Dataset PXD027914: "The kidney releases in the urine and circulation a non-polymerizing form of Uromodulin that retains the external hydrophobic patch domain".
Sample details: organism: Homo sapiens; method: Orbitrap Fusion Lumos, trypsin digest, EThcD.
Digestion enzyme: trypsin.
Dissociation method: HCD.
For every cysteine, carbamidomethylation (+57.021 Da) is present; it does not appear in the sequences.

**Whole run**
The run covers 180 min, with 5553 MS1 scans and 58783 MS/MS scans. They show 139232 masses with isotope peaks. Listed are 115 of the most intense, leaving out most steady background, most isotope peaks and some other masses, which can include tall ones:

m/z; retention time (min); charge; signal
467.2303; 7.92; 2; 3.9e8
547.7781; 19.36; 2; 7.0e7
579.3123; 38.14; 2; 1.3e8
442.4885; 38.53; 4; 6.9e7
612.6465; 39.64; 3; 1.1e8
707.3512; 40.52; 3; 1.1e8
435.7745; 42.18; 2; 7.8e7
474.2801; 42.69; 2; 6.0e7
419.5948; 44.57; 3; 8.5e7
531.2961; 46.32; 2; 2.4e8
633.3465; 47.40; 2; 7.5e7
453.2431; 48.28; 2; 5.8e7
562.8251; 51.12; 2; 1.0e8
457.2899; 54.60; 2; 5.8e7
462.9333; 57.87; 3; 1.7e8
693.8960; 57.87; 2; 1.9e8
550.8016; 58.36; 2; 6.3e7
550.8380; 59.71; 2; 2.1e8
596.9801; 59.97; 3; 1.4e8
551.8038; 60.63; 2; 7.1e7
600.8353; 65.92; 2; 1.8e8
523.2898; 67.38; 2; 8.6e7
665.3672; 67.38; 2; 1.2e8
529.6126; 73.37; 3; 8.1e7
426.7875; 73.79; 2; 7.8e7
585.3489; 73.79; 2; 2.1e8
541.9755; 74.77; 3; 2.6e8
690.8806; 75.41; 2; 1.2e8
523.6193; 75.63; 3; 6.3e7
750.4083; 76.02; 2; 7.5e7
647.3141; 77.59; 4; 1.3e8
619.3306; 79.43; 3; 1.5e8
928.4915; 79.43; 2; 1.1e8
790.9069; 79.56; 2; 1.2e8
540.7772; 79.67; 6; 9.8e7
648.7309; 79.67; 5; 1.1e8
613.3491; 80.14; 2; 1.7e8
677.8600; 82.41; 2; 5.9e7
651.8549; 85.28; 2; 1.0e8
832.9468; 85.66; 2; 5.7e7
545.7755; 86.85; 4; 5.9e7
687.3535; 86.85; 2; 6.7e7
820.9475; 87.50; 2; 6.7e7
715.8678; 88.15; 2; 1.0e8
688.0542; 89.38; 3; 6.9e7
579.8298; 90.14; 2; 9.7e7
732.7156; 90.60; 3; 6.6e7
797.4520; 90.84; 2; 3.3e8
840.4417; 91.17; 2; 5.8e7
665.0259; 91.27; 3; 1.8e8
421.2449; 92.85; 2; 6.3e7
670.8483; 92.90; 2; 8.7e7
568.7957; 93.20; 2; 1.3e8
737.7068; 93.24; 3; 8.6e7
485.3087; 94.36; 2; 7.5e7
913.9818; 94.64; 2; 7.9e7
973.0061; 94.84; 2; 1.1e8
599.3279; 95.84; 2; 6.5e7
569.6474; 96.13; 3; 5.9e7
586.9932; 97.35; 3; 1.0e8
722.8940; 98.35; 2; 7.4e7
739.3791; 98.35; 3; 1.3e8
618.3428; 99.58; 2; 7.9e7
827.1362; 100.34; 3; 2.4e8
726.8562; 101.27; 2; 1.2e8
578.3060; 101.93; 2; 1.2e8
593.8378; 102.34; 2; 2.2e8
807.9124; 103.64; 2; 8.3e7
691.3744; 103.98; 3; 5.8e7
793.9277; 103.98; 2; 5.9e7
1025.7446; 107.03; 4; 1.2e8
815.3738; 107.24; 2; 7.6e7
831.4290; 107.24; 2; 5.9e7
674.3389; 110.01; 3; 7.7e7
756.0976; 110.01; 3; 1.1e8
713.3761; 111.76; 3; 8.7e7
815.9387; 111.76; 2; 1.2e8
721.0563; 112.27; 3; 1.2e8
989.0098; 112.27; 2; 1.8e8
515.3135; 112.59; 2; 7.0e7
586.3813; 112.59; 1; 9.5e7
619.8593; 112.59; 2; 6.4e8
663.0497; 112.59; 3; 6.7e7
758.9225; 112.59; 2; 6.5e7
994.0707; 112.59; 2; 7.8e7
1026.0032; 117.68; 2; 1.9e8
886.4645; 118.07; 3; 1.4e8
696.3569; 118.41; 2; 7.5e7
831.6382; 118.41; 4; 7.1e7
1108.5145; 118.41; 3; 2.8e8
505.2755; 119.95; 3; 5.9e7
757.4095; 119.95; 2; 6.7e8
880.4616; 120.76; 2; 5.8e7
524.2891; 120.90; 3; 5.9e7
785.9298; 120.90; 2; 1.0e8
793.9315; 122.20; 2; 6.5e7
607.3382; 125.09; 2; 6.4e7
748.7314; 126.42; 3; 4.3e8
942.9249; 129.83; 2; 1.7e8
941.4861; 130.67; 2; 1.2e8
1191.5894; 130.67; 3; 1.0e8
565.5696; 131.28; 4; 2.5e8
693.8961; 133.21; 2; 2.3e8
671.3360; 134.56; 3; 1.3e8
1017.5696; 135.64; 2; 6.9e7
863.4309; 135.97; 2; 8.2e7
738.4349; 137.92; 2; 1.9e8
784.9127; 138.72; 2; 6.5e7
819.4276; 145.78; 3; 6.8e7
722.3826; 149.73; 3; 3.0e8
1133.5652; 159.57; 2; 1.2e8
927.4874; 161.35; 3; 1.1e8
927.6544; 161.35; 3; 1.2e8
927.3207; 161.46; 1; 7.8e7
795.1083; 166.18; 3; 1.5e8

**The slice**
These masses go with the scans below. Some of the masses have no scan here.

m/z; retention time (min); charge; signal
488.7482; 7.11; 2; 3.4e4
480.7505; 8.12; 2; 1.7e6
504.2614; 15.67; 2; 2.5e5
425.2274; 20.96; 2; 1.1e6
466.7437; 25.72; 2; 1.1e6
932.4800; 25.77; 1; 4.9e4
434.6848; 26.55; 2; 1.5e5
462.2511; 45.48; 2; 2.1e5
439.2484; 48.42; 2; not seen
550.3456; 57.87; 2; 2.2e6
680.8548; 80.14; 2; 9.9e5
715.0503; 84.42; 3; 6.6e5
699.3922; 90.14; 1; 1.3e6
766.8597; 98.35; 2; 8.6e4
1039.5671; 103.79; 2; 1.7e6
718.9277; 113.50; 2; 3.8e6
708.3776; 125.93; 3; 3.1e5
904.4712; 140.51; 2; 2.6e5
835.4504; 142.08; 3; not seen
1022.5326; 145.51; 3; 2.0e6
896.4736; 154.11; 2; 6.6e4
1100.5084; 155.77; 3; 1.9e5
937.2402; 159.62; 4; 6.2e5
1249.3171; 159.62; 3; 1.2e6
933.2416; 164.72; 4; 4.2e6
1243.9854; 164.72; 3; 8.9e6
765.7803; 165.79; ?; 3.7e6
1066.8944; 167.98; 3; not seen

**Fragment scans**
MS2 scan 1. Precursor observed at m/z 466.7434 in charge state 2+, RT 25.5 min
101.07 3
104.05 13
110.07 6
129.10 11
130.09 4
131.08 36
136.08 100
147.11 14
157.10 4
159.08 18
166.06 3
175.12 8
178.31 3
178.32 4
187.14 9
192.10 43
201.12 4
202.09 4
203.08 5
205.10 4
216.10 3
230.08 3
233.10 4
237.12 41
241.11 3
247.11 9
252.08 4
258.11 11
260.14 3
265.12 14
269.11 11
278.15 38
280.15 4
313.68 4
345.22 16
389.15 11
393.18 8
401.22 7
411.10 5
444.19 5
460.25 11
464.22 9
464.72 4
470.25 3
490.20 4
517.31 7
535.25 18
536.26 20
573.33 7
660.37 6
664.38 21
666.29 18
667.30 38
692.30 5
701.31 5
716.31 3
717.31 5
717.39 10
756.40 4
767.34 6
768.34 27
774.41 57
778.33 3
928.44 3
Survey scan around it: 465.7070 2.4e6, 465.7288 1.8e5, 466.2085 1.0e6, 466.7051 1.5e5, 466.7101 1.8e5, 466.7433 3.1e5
Labelled peaks: a2 at 131.08 | b2 at 159.08 | y1 at 175.12 | b3 at 216.10 | y3 at 345.22 | y4 at 460.25 | y5 at 573.33 | y6 at 660.37 | y7 at 717.39 | y8-18 at 756.40 | y8 at 774.41
Leading candidate: SAGGSLDGLR
Assignment confidence: 0.99
Apparently also in the isolation window: YTMAADMK (2+, m/z 465.71): y1 at 147.11 | b2 at 265.12 | y2 at 278.15 | y3 at 393.18 | y4 at 464.22 | y5 at 535.25 | y6 at 666.29 | y7 at 767.34

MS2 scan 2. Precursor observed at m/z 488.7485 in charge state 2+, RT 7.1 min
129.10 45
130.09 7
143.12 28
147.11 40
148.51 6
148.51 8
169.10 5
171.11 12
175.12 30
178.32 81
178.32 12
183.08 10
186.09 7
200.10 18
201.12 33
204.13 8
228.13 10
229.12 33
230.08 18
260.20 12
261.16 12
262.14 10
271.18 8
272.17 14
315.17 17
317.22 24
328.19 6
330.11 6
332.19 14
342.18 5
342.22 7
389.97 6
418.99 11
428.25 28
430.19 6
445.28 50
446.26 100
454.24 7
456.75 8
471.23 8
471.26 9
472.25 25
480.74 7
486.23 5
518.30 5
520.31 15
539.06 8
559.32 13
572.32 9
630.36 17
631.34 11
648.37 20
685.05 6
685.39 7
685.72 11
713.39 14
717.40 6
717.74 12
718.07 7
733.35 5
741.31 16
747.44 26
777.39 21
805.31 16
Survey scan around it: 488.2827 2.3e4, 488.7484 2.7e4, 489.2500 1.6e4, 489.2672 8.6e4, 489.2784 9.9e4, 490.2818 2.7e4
Labelled peaks: y1-18 at 129.10 | y1-17 at 130.09 | y1 at 147.11 | b2-17 at 183.08 | b2 at 200.10 | y2-17 at 201.12 | b3-17 at 330.11 | parent-64^2 at 456.75 | y5-17 at 471.26 | y6 at 559.32 | y7 at 630.36 | y8-64 at 713.39 | y8 at 777.39
Leading candidate: AQM(+15.99)AAAAQAK
Assignment confidence: 0.90

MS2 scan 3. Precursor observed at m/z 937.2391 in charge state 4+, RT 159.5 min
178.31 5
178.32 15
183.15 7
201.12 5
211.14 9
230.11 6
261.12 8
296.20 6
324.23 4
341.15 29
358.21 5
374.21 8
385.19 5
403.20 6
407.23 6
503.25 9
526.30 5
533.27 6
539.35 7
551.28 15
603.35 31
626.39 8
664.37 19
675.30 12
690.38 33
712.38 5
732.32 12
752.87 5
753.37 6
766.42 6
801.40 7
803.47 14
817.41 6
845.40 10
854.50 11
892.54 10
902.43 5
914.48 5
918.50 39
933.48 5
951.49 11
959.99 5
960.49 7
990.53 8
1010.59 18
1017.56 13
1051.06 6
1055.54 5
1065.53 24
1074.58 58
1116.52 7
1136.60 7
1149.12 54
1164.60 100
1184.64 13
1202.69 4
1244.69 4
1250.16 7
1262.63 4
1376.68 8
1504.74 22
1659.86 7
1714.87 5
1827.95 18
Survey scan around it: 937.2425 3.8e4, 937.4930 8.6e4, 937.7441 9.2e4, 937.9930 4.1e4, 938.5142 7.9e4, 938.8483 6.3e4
Labelled peaks: internal PI-28 at 183.15 | internal PI at 211.14 | internal PY at 261.12 | b3-18 at 296.20 | internal PII at 324.23 | internal PDQ at 341.15 | internal IPY at 374.21 | y3 at 407.23 | internal PYIE at 503.25 | b10^2 at 533.27 | y5-64 at 539.35 | internal PDQPI at 551.28 | y5 at 603.35 | y6-64 at 626.39 | internal PDQPII at 664.37 | internal PYIEGD at 675.30 | y6 at 690.38 | b14^2 at 752.87 | b14^2 isotope at 753.37 | b15^2 at 801.40 | y7 at 803.47 | y8-64 at 854.50 | b17^2 at 914.48 | y8 at 918.50 | b9-18 at 933.48 | b9 at 951.49 | y18^2 at 959.99 | y18^2 isotope at 960.49 | y10-64 at 1010.59 | y9 at 1017.56 | b10 at 1065.53 | y10 at 1074.58 | a11 at 1136.60 | b11 at 1164.60 | y12 at 1244.69 | b13 at 1376.68 | b14 at 1504.74 | y31^2 at 1659.86 | b16 at 1714.87 | b17 at 1827.95
Leading candidate: ITVNADHSLNVPDQPIIPYIEGDGIGVDISPVM(+15.99)IK
Assignment confidence: 0.99
Apparently also in the isolation window: ISIMAPVGSALLGLQVGQHIDWPAPGGK (3+, m/z 938.18): b2 at 201.12 | y4 at 358.21 | y6 at 526.30 | y7 at 712.38 | y12 at 1262.63

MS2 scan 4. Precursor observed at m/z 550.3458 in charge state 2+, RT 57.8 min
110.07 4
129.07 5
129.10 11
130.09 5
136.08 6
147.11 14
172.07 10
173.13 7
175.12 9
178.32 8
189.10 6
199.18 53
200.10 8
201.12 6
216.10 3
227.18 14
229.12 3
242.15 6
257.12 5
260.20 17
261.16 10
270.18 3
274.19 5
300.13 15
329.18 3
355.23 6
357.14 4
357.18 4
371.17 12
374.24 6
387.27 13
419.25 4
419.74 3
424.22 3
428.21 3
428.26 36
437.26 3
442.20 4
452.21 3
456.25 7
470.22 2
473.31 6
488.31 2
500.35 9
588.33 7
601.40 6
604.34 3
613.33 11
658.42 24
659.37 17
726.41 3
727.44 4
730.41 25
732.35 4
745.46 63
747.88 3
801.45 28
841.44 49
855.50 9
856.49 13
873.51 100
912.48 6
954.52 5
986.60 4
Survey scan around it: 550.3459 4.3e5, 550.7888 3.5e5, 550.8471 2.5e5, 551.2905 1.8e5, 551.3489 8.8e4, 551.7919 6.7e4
Labelled peaks: y1 at 175.12 | a2 at 199.18 | internal QS at 216.10 | b2 at 227.18 | internal IQ at 242.15 | y2 at 274.19 | internal IQS at 329.18 | b3 at 355.23 | y3 at 387.27 | y8-18^2 at 428.26 | y8^2 at 437.26 | y4 at 500.35 | y5 at 601.40 | y6 at 658.42 | y7-18 at 727.44 | y7 at 745.46 | y8-18 at 855.50 | y8-17 at 856.49 | y8 at 873.51 | y9 at 986.60
Leading candidate: LIQSGTILVR
Assignment confidence: 0.50
Alternatives: LIQSGTIIVR, probability 0.50
Mass alone cannot separate the I and L versions.

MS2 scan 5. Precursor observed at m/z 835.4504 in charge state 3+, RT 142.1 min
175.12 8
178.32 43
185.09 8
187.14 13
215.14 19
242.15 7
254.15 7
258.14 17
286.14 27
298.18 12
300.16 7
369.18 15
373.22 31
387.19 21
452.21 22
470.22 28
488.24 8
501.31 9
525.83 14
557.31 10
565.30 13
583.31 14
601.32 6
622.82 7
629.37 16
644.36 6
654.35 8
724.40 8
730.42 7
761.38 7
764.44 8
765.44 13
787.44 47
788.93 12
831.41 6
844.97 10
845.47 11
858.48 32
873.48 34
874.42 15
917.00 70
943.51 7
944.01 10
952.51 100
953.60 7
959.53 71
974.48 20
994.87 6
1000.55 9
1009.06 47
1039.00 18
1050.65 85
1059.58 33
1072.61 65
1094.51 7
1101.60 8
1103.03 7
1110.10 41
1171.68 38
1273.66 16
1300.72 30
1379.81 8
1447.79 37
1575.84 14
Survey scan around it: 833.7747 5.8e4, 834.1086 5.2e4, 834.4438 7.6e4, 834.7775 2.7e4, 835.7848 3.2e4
Labelled peaks: y1 at 175.12 | internal IT-28 at 187.14 | internal IT at 215.14 | internal LQ at 242.15 | a3 at 258.14 | b3 at 286.14 | b4-18 at 369.18 | y3 at 373.22 | b4 at 387.19 | b5-18 at 470.22 | b5 at 488.24 | y4 at 501.31 | b6-18 at 583.31 | b6 at 601.32 | y6 at 629.37 | b7-18 at 654.35 | y14^2 at 724.40 | y7 at 730.42 | y8 at 787.44 | y16^2 at 844.97 | y16^2 isotope at 845.47 | y9 at 858.48 | y17^2 at 873.48 | y18^2 at 917.00 | y19-18^2 at 943.51 | y19-17^2 at 944.01 | y19^2 at 952.51 | y10 at 959.53 | y20-17^2 at 1000.55 | y20^2 at 1009.06 | y21^2 at 1059.58 | y11 at 1072.61 | y22-17^2 at 1101.60 | y22^2 at 1110.10 | y12 at 1171.68 | y13 at 1300.72 | y14 at 1447.79 | y15 at 1575.84
Leading candidate: DGITTLASGLQFEVLTAGTGAKPTR
Assignment confidence: 0.99

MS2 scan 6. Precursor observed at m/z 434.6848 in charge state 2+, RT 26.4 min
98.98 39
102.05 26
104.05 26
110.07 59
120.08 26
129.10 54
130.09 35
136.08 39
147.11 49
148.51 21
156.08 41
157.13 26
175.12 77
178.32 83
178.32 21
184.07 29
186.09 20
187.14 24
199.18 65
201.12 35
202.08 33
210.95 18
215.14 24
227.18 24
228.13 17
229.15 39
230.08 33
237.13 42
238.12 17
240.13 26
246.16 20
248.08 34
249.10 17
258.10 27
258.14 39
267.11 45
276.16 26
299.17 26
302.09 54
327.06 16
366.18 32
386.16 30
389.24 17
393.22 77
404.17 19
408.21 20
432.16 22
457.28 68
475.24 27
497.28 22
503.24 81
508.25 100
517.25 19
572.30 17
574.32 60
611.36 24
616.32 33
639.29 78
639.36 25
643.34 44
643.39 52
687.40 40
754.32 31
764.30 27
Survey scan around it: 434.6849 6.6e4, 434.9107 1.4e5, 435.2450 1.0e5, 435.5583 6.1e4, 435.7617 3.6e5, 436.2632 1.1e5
Labelled peaks: imm. M at 104.05 | imm. F at 120.08 | y1 at 175.12 | a2 at 202.08 | b2 at 230.08 | y2 at 246.16 | y3 at 393.22 | y4 at 508.25 | y5 at 639.29 | y6 at 754.32
Leading candidate: NDMDFAR
Assignment confidence: 0.99
Apparently also in the isolation window: VHEHILANLEK (3+, m/z 434.91): y1 at 147.11 | b2 at 237.13 | y2 at 276.16 | b3 at 366.18 | y3 at 389.24 | b4 at 503.24 | y5 at 574.32 | b5 at 616.32 | y6 at 687.40

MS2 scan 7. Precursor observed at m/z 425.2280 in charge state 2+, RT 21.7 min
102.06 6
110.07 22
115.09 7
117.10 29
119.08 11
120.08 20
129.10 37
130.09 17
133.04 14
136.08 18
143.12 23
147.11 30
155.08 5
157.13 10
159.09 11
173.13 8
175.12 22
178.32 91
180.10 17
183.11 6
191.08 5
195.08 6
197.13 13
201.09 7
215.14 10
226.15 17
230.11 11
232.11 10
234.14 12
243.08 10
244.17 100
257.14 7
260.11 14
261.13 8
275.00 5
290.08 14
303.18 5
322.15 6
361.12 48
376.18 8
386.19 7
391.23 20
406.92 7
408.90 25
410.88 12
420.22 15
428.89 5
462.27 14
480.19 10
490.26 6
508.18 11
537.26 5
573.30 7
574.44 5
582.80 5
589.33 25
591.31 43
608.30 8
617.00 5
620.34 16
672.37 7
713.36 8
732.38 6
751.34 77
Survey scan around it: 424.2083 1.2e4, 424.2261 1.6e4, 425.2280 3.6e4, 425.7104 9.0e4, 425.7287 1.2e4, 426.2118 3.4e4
Labelled peaks: y1-18 at 129.10 | y1-17 at 130.09 | y1 at 147.11 | imm. W at 159.09 | b2 at 230.11 | y2 at 234.14 | y3 at 420.22 | y5 at 620.34
Leading candidate: TQSIWSK
Assignment confidence: 0.90
Apparently also in the isolation window: VCEAFPK (2+, m/z 425.71): y2 at 244.17 | b2 at 260.11 | y3 at 391.23 | y4 at 462.27 | y5 at 591.31 | y6 at 751.34

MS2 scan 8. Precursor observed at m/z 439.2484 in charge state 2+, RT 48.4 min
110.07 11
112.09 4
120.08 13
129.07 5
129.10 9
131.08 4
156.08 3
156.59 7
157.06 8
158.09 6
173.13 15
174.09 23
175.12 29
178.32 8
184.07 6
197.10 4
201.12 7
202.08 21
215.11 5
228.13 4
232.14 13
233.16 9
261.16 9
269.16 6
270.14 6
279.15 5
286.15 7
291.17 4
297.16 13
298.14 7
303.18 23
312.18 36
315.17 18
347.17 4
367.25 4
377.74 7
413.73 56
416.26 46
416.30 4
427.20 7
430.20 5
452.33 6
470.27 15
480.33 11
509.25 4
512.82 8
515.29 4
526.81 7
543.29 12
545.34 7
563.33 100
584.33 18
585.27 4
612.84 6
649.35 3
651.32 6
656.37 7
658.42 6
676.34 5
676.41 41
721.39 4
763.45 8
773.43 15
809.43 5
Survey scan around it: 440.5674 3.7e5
Labelled peaks: imm. R-17 at 112.09 | imm. F at 120.08 | internal AG at 129.07 | y1-17 at 158.09 | internal SL-28 at 173.13 | a2 at 174.09 | y1 at 175.12 | b2-18 at 184.07 | internal SL at 201.12 | b2 at 202.08 | y2-17 at 215.11 | y2 at 232.14 | internal LF-28 at 233.16 | internal LF at 261.16 | y3-17 at 286.15 | b3-18 at 297.16 | b3-17 at 298.14 | y3 at 303.18 | b3 at 315.17 | y4 at 416.26 | y5 at 563.33 | y6 at 676.41 | y7 at 763.45
Leading candidate: NSLFLAGR
Assignment confidence: 0.99
Apparently also in the isolation window: RPLIIAGTSLGSK (3+, m/z 438.27): y3 at 291.17 | b3 at 367.25 | b4 at 480.33 | y7 at 649.35

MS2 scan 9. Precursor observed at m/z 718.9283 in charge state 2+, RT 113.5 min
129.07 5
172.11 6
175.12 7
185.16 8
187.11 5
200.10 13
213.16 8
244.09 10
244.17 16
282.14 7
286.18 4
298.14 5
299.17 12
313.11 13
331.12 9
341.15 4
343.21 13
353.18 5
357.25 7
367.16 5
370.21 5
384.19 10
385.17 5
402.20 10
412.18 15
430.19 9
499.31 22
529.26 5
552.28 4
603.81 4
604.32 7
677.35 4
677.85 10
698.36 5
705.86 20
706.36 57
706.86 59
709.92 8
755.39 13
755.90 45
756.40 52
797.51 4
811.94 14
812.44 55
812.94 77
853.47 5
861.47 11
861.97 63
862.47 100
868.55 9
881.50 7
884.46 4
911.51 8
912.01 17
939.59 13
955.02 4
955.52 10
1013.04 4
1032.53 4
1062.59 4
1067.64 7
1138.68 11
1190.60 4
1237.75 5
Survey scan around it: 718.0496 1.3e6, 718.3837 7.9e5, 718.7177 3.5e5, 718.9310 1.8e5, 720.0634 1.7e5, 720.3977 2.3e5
Labelled peaks: a2 at 172.11 | b2 at 200.10 | y2 at 244.17 | b3-17 at 282.14 | b3 at 299.17 | b4-17 at 353.18 | y3 at 357.25 | b4 at 370.21 | b6-17 at 552.28 | parent-18^2 at 709.92 | y7 at 797.51 | y8 at 868.55 | y9 at 939.59 | b11-18 at 1062.59 | y10 at 1067.64 | y11 at 1138.68 | y12 at 1237.75
Leading candidate: QAVAQAAVDLILPK
Assignment confidence: 0.90
Apparently also in the isolation window: AGDSVVLVGFGTFSVTDRPAR (3+, m/z 717.71): b2 at 129.07 | y1 at 175.12 | b3 at 244.09 | b4 at 331.12 | y3 at 343.21 | b5 at 430.19 | y4 at 499.31 | b6 at 529.26

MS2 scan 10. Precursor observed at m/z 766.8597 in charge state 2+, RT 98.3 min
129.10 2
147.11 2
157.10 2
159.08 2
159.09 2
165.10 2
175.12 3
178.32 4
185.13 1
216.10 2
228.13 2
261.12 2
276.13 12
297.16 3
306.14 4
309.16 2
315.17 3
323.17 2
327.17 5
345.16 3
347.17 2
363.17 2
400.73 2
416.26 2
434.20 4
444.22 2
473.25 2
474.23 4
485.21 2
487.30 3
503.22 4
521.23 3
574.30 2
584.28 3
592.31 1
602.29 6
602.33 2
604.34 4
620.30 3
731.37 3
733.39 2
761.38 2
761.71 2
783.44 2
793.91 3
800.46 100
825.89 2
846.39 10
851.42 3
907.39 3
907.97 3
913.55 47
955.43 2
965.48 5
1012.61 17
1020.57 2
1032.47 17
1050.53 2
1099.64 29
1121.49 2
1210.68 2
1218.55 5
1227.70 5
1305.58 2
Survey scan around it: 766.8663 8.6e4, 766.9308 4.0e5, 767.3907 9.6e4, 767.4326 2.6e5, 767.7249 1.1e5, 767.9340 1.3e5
Labelled peaks: a2 at 129.10 | b2 at 157.10 | imm. W at 159.09 | y1 at 175.12 | b3 at 228.13 | b4-18 at 297.16 | b4 at 315.17 | y4 at 416.26 | y5 at 487.30 | y6 at 602.33 | y7 at 731.37 | y8 at 846.39 | y9 at 1032.47 | y10 at 1218.55 | y11 at 1305.58
Leading candidate: VGASWWDEDAGALR
Assignment confidence: 0.99
Apparently also in the isolation window: SAFQSVIPVSTGLAR (2+, m/z 766.92): b2 at 159.08 | b3 at 306.14 | b4 at 434.20 | b5 at 521.23 | y6 at 604.34 | b6 at 620.30 | b7 at 733.39 | y8 at 800.46 | y9 at 913.55 | y10 at 1012.61 | y11 at 1099.64 | y12 at 1227.70

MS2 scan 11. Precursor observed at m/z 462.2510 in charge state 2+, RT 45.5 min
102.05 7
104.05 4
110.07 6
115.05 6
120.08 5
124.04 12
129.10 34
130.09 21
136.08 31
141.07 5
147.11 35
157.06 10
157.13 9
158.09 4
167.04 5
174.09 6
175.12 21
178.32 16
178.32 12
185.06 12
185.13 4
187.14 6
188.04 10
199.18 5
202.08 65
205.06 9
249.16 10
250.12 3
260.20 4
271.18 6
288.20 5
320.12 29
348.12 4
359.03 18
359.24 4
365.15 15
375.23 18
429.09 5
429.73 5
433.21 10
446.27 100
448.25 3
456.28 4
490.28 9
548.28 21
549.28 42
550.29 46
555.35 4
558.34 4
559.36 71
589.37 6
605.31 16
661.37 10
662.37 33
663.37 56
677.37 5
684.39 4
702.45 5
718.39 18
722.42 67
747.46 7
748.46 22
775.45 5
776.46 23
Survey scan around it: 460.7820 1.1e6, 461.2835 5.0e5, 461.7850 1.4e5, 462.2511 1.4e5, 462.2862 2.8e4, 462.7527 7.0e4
Labelled peaks: imm. Y at 136.08 | y1-17 at 158.09 | a2 at 174.09 | y1 at 175.12 | b2-17 at 185.06 | b2 at 202.08 | y2-17 at 271.18 | y2 at 288.20 | b3-17 at 348.12 | b3 at 365.15 | y3 at 375.23 | y4 at 446.27 | y5 at 559.36 | y6 at 722.42
Leading candidate: SNYLASLR
Assignment confidence: 0.99

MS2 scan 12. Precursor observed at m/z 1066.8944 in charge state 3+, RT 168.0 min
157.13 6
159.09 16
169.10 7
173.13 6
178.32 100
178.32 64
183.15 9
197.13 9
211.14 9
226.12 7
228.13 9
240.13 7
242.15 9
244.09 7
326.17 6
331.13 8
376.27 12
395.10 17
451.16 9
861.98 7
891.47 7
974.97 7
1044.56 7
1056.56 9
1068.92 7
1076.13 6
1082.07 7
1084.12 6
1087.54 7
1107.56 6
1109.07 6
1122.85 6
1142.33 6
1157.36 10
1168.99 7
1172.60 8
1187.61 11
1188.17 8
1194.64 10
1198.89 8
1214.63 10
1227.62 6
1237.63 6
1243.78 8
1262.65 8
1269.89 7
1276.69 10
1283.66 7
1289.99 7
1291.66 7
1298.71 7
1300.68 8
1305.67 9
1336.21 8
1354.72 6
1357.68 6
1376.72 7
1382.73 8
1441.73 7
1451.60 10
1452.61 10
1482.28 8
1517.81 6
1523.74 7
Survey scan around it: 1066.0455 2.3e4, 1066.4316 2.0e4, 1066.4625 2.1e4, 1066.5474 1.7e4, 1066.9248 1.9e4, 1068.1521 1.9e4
Labelled peaks: no ion series assigned
Leading candidate: none found

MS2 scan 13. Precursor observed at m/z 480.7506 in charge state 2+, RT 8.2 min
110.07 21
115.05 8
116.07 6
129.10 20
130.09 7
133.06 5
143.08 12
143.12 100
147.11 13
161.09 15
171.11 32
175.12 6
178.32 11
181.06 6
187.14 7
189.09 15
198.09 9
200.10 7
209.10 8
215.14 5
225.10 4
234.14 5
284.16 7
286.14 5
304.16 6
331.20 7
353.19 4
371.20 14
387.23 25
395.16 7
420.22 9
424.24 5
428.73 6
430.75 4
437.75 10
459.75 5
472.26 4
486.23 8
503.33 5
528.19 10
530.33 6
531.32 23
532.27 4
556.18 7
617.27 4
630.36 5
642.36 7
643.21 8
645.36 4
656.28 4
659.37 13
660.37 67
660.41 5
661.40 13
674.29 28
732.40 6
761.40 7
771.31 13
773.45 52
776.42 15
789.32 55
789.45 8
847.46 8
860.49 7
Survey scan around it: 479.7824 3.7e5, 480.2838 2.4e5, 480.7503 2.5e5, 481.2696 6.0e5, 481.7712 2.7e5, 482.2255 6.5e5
Against scan 2, this peptide measures about 16.00 Da lighter. Shared peaks include that scan's b2, y1 and y7. Moved by the same mass: scan 2's y8 to 761.40.
Labelled peaks: y1-18 at 129.10 | y1-17 at 130.09 | y1 at 147.11 | b2 at 200.10 | y7 at 630.36 | y8 at 761.40
Leading candidate: AQMAAAAQAK
Assignment confidence: 0.90
Apparently also in the isolation window: GLDGMDHSK (2+, m/z 480.22): b2 at 171.11 | y2 at 234.14 | b3 at 286.14 | y3 at 371.20 | y4 at 486.23 | y5 at 617.27 | y6 at 674.29 | y7 at 789.32

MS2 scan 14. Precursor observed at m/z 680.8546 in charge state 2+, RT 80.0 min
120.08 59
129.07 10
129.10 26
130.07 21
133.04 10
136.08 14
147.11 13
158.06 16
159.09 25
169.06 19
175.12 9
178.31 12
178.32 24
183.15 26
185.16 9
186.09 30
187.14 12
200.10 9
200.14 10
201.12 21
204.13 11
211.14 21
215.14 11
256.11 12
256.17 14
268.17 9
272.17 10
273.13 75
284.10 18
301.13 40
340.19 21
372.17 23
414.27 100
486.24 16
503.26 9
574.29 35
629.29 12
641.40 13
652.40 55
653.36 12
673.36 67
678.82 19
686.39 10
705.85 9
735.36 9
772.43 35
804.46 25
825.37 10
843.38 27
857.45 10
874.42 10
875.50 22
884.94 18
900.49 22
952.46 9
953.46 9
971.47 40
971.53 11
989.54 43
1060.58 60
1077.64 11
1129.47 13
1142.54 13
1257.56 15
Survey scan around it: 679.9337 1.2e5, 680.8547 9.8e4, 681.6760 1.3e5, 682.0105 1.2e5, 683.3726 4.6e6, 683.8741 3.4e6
Labelled peaks: y1-18 at 129.10 | imm. Y at 136.08 | y1 at 147.11 | imm. W at 159.09 | internal PAV at 268.17 | a2 at 273.13 | b2-17 at 284.10 | b2 at 301.13 | b3 at 372.17 | y4 at 414.27 | y6 at 641.40 | y7 at 804.46 | y8 at 875.50 | y9 at 989.54 | y10 at 1060.58
Leading candidate: NWANAYNIPAVK
Assignment confidence: 0.99
Apparently also in the isolation window: DLQTNVDSAQAQVVAEQAR (3+, m/z 681.68): y1 at 175.12 | y4 at 503.26 | y5 at 574.29 | y6 at 673.36 | y7 at 772.43 | y8 at 900.49 | y9 at 971.53

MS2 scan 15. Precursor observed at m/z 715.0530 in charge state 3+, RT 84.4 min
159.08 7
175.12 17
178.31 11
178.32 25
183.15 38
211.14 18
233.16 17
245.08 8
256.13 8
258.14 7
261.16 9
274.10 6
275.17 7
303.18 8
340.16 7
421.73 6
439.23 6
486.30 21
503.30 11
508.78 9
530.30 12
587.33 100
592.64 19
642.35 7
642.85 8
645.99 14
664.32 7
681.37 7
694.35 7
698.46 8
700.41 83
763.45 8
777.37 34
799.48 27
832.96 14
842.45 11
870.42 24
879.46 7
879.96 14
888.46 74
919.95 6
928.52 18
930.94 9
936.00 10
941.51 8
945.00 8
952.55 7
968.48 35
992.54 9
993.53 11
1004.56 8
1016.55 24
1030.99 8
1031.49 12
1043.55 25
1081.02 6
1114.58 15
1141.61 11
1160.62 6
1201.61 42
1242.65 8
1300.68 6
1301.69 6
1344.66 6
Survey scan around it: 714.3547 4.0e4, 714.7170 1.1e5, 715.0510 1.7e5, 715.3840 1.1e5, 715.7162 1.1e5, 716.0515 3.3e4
Labelled peaks: internal SA at 159.08 | y1 at 175.12 | a2 at 233.16 | internal DE at 245.08 | internal VSA at 258.14 | b2 at 261.16 | internal SAD at 274.10 | y2 at 303.18 | internal PNQ at 340.16 | b7^2 at 421.73 | internal PNQV at 439.23 | b4 at 503.30 | y4 at 530.30 | y5 at 587.33 | y6 at 700.41 | y7 at 799.48 | b7 at 842.45 | y8 at 928.52 | y9 at 1043.55 | y10 at 1114.58 | y11 at 1201.61 | y12 at 1300.68 | y12 isotope at 1301.69
Leading candidate: LFKNPNQVSADEVLGNIQR with an M+1 precursor
Assignment confidence: 0.99

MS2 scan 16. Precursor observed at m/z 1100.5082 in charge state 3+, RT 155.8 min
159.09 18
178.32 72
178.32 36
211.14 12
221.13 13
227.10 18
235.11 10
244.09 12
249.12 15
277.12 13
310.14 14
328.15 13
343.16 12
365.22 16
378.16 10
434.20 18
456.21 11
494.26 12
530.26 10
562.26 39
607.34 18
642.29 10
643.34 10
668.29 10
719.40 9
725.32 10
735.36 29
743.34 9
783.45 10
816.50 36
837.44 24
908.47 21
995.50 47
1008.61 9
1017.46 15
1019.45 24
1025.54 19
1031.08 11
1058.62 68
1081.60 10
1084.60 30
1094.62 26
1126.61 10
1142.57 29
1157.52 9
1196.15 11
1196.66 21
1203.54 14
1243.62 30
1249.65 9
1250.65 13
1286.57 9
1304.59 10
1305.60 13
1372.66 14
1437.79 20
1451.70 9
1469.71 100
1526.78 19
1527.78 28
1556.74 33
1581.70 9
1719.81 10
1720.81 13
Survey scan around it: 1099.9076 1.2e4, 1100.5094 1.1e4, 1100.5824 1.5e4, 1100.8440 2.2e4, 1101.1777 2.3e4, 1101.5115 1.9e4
Labelled peaks: imm. W at 159.09 | internal TF-28 at 221.13 | internal PE at 227.10 | b2 at 235.11 | internal TF at 249.12 | internal FE at 277.12 | internal PET-18 at 310.14 | internal PET at 328.15 | y3 at 365.22 | internal TFE at 378.16 | b4 at 434.20 | internal QPET at 456.21 | y4 at 494.26 | b5 at 562.26 | y5 at 607.34 | b6-17 at 642.29 | y13^2 at 735.36 | internal PETQWT at 743.34 | y7 at 837.44 | y8 at 908.47 | y9 at 995.50 | b9 at 1017.46 | y10 at 1142.57 | b10 at 1203.54 | y11 at 1243.62 | b11-18 at 1286.57 | b11 at 1304.59 | b11 isotope at 1305.60 | y12 at 1372.66 | y13-18 at 1451.70 | y13 at 1469.71 | y14 at 1556.74 | y15 at 1719.81 | y15 isotope at 1720.81
Leading candidate: YAAQQPETQWTFEYSPETFSATELEFAK
Assignment confidence: 0.99

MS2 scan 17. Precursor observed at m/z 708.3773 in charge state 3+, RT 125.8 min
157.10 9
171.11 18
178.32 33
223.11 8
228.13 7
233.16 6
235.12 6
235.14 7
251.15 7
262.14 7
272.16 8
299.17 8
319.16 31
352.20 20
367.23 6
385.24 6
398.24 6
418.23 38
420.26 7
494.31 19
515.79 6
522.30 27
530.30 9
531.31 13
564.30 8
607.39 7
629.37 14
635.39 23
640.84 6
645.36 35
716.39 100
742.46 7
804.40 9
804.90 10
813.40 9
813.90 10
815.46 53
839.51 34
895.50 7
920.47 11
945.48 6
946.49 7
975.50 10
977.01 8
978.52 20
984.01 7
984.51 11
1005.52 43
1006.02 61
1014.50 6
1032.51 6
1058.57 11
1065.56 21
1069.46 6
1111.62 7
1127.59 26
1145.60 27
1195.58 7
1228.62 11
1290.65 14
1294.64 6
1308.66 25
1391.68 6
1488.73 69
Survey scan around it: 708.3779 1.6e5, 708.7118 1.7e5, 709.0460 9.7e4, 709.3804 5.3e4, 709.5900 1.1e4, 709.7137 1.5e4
Labelled peaks: internal VG at 157.10 | b2 at 171.11 | internal NI at 228.13 | internal HP at 235.12 | internal LH at 251.15 | y2 at 262.14 | internal GIT at 272.16 | internal ANI at 299.17 | y3 at 319.16 | internal TLH at 352.20 | b4-18 at 367.23 | b4 at 385.24 | internal VANI at 398.24 | y4 at 418.23 | y5 at 531.31 | b10-18^2 at 564.30 | a6 at 607.39 | b6 at 635.39 | y6 at 645.36 | y7 at 716.39 | y14-18^2 at 804.40 | y14-18^2 isotope at 804.90 | y14^2 at 813.40 | y14^2 isotope at 813.90 | y8 at 815.46 | b8 at 895.50 | y16^2 at 920.47 | y17^2 at 977.01 | y9 at 978.52 | y18^2 at 1005.52 | y18^2 isotope at 1006.02 | b9 at 1058.57 | y10 at 1065.56 | b10-18 at 1127.59 | b10 at 1145.60 | y11 at 1228.62 | b11-18 at 1290.65 | b11 at 1308.66 | y12 at 1391.68 | y13 at 1488.73
Leading candidate: IGITLHPYYSYVANIVGDK
Assignment confidence: 0.99

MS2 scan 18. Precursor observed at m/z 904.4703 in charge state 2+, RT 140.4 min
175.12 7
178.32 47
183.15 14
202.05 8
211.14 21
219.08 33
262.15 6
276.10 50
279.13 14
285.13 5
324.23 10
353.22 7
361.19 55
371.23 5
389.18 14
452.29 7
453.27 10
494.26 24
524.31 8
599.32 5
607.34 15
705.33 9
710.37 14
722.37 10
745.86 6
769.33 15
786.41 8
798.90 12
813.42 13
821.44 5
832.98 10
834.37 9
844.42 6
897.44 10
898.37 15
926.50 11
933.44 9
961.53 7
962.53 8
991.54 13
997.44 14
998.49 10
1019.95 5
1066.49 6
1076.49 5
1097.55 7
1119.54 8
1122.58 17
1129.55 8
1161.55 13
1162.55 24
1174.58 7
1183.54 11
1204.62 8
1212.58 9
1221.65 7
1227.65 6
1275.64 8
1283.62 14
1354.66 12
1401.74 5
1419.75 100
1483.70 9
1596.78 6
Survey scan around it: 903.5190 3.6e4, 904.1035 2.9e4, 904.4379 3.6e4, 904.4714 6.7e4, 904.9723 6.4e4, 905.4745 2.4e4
Labelled peaks: b2 at 219.08 | b3 at 276.10 | a4 at 361.19 | b4 at 389.18 | y4 at 494.26 | internal PTVMGL at 599.32 | y5 at 607.34 | y13^2 at 710.37 | y6 at 722.37 | y7 at 821.44 | y9 at 991.54 | y10 at 1122.58 | y11-17 at 1204.62 | y11 at 1221.65 | y13-18 at 1401.74 | y13 at 1419.75
Leading candidate: AM(+15.99)GIPTVMGLVDLPYSK
Assignment confidence: 0.99

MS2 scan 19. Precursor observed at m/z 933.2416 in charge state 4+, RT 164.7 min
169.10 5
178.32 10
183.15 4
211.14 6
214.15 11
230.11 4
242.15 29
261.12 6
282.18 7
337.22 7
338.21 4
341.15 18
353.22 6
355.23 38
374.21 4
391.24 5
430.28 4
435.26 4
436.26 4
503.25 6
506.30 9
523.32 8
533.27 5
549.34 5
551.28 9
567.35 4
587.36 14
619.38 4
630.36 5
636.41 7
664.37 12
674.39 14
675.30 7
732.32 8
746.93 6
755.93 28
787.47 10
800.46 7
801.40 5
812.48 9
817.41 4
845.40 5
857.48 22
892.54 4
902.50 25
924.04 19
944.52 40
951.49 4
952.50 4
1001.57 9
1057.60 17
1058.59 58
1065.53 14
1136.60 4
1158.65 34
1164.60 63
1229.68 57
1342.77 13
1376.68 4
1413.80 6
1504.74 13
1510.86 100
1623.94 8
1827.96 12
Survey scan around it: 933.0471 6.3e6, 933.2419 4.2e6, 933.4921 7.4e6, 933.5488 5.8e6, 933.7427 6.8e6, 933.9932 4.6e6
Relative to scan 3, this peptide measures about 15.99 Da lighter. Recurring here: that scan's b9, b10, b10^2, b11, b13, b14, b15^2 and b17. Shifted by that mass: that scan's y3 to 391.24, y5 to 587.36, y6 to 674.39, y7 to 787.47, y8 to 902.50.
Labelled peaks: internal PDQ at 341.15 | y3-17 at 374.21 | y3 at 391.24 | internal PYIE at 503.25 | b10^2 at 533.27 | internal PDQPI at 551.28 | y5 at 587.36 | internal PDQPII at 664.37 | y6 at 674.39 | internal PYIEGD at 675.30 | y7 at 787.47 | b15^2 at 801.40 | y8 at 902.50 | b9 at 951.49 | b9 isotope at 952.50 | y9 at 1001.57 | y10 at 1058.59 | b10 at 1065.53 | a11 at 1136.60 | b11 at 1164.60 | b13 at 1376.68 | b14 at 1504.74 | b17 at 1827.96
Leading candidate: ITVNADHSLNVPDQPIIPYIEGDGIGVDISPVMIK
Assignment confidence: 0.90
Apparently also in the isolation window: QLLPAIATLSGGLAELAAR (2+, m/z 933.05): b2 at 242.15 | b3 at 355.23 | y4 at 430.28 | b5 at 523.32 | y6 at 630.36 | b6 at 636.41 | y8 at 800.46 | y9 at 857.48 | y10 at 944.52 | y11 at 1057.60 | y12 at 1158.65 | y13 at 1229.68 | y14 at 1342.77 | y15 at 1413.80 | y16 at 1510.86 | y17 at 1623.94

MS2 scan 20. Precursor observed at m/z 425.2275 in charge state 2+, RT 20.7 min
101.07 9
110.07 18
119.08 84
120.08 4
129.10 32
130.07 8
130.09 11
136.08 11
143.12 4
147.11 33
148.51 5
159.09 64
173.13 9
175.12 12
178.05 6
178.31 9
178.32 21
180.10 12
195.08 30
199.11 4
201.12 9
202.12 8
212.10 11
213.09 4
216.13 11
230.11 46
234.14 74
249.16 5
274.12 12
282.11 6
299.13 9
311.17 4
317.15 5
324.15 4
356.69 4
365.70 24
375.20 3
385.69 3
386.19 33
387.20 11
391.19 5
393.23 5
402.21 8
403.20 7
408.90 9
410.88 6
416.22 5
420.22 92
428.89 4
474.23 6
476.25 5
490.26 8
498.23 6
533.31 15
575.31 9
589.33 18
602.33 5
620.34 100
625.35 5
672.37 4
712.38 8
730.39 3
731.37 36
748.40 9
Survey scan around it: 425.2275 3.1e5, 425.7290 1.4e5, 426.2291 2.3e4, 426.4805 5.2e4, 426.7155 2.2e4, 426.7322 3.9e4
The same precursor as scan 7. Shared peaks include scan 7's b2, y1, y2, y3 and y5.
Labelled peaks: imm. Q at 101.07 | y1-18 at 129.10 | y1-17 at 130.09 | y1 at 147.11 | imm. W at 159.09 | internal SI-28 at 173.13 | internal SI at 201.12 | a2 at 202.12 | b2-18 at 212.10 | b2-17 at 213.09 | y2-18 at 216.13 | b2 at 230.11 | y2 at 234.14 | internal WS at 274.12 | b3-18 at 299.13 | b3 at 317.15 | y6-18^2 at 365.70 | internal SIW at 387.20 | y3-18 at 402.21 | y3-17 at 403.20 | parent-18^2 at 416.22 | y3 at 420.22 | internal SIWS at 474.23 | y4 at 533.31 | y5-18 at 602.33 | y5 at 620.34 | y6-18 at 730.39 | y6-17 at 731.37 | y6 at 748.40
Leading candidate: TQSIWSK
Assignment confidence: 0.99

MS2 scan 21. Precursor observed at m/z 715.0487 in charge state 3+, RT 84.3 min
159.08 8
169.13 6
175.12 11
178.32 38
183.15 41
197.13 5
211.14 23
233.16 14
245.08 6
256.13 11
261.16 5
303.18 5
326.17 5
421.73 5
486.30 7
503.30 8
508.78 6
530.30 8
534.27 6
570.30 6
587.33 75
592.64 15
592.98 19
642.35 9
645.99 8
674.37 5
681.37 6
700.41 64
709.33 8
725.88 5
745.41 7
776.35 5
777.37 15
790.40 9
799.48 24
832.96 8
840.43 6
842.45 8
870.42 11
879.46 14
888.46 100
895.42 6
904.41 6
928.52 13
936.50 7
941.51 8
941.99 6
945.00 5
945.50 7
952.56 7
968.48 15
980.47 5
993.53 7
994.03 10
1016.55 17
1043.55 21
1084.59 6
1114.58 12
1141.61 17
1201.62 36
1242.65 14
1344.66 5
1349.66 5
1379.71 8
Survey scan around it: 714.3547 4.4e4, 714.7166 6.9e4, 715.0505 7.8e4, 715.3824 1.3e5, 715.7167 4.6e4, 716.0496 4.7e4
Labelled peaks: y1 at 175.12 | a2 at 233.16 | b2 at 261.16 | y2 at 303.18 | b7^2 at 421.73 | b4 at 503.30 | y4 at 530.30 | y5-17 at 570.30 | y5 at 587.33 | y6 at 700.41 | y7 at 799.48 | b7 at 842.45 | y8 at 928.52 | b8 at 941.51 | y9 at 1043.55 | y10 at 1114.58 | y11 at 1201.62
Leading candidate: LFKNPNQVSADEVLGNIQR with an M+1 precursor
Assignment confidence: 0.99

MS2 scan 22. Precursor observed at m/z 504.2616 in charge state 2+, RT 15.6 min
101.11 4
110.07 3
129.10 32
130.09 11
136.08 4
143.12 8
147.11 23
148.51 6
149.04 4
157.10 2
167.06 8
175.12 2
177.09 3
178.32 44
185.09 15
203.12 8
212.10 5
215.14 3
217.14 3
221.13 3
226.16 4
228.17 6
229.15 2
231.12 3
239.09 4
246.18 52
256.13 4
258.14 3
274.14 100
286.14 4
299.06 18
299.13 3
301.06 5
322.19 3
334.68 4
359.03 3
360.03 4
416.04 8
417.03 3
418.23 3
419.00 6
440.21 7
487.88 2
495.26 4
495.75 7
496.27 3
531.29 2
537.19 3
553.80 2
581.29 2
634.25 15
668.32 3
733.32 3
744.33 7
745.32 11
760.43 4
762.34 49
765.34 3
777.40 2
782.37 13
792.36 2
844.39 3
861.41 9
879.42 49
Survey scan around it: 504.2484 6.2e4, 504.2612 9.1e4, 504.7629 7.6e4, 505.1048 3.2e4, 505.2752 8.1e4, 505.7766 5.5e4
Labelled peaks: a1 at 101.11 | y1-18 at 129.10 | y1-17 at 130.09 | imm. Y at 136.08 | y1 at 147.11 | internal PN at 212.10 | b2 at 226.16 | y2-18 at 228.17 | y2-17 at 229.15 | y2 at 246.18 | internal PNS at 299.13 | b3-18 at 322.19 | y4 at 418.23 | y8^2 at 440.21 | parent-18^2 at 495.26 | parent-17^2 at 495.75 | y5 at 581.29 | internal PNSYGD at 634.25 | y6 at 668.32 | b7-18 at 744.33 | b7-17 at 745.32 | b7 at 762.34 | y7-17 at 765.34 | y7 at 782.37 | b8-17 at 844.39 | b8 at 861.41 | y8 at 879.42
Leading candidate: KPNSYGDVK
Assignment confidence: 0.99

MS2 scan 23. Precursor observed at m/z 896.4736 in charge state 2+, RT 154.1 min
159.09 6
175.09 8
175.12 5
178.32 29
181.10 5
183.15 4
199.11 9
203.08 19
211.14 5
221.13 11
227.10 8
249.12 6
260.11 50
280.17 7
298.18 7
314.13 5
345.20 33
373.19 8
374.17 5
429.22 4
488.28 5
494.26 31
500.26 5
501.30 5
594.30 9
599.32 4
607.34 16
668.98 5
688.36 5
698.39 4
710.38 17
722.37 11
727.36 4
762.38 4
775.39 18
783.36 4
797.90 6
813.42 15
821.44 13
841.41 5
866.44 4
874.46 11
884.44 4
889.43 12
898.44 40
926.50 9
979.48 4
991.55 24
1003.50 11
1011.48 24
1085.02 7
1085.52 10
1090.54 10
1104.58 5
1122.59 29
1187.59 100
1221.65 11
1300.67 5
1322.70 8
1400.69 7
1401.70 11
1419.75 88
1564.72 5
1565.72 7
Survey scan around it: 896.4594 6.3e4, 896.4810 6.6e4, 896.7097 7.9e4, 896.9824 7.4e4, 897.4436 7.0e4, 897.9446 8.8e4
Relative to scan 18, the neutral mass is about 15.99 Da lighter. The peaks in common include that scan's y5, y6, y7, y9, y10, y11, y13 and y13^2. Shifted by that mass: scan 18's b2 to 203.08, b3 to 260.11, b4 to 373.19.
Labelled peaks: a2 at 175.09 | b2 at 203.08 | b3 at 260.11 | internal PTV-18 at 280.17 | internal PTV at 298.18 | a4 at 345.20 | b4 at 373.19 | internal PTVM at 429.22 | y4 at 494.26 | internal PTVMGL at 599.32 | y5 at 607.34 | y13^2 at 710.38 | y6 at 722.37 | y7 at 821.44 | y9 at 991.55 | y10-18 at 1104.58 | y10 at 1122.59 | y11 at 1221.65 | y12 at 1322.70 | y13 at 1419.75
Leading candidate: AMGIPTVMGLVDLPYSK
Assignment confidence: 0.99

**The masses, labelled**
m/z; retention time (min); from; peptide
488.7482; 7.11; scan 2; AQM(+15.99)AAAAQAK
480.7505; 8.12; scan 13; AQMAAAAQAK
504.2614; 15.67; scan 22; KPNSYGDVK
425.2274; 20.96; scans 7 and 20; TQSIWSK
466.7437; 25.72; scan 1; SAGGSLDGLR
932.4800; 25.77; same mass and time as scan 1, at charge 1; SAGGSLDGLR
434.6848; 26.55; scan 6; NDMDFAR
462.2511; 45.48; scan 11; SNYLASLR
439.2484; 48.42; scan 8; NSLFLAGR
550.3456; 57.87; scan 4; LIQSGTILVR (I or L uncertain)
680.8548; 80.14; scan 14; NWANAYNIPAVK
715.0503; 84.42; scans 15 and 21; LFKNPNQVSADEVLGNIQR with an M+1 precursor
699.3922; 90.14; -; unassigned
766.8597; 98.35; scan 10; VGASWWDEDAGALR
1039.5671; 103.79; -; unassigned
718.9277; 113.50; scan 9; QAVAQAAVDLILPK
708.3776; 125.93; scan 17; IGITLHPYYSYVANIVGDK
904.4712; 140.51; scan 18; AM(+15.99)GIPTVMGLVDLPYSK
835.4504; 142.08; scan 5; DGITTLASGLQFEVLTAGTGAKPTR
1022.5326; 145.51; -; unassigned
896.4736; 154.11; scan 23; AMGIPTVMGLVDLPYSK
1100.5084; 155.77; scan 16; YAAQQPETQWTFEYSPETFSATELEFAK
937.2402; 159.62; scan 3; ITVNADHSLNVPDQPIIPYIEGDGIGVDISPVM(+15.99)IK
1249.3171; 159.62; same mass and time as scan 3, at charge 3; ITVNADHSLNVPDQPIIPYIEGDGIGVDISPVM(+15.99)IK
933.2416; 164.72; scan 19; ITVNADHSLNVPDQPIIPYIEGDGIGVDISPVMIK
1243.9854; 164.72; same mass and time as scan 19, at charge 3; ITVNADHSLNVPDQPIIPYIEGDGIGVDISPVMIK
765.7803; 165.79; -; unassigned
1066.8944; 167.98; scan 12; unassigned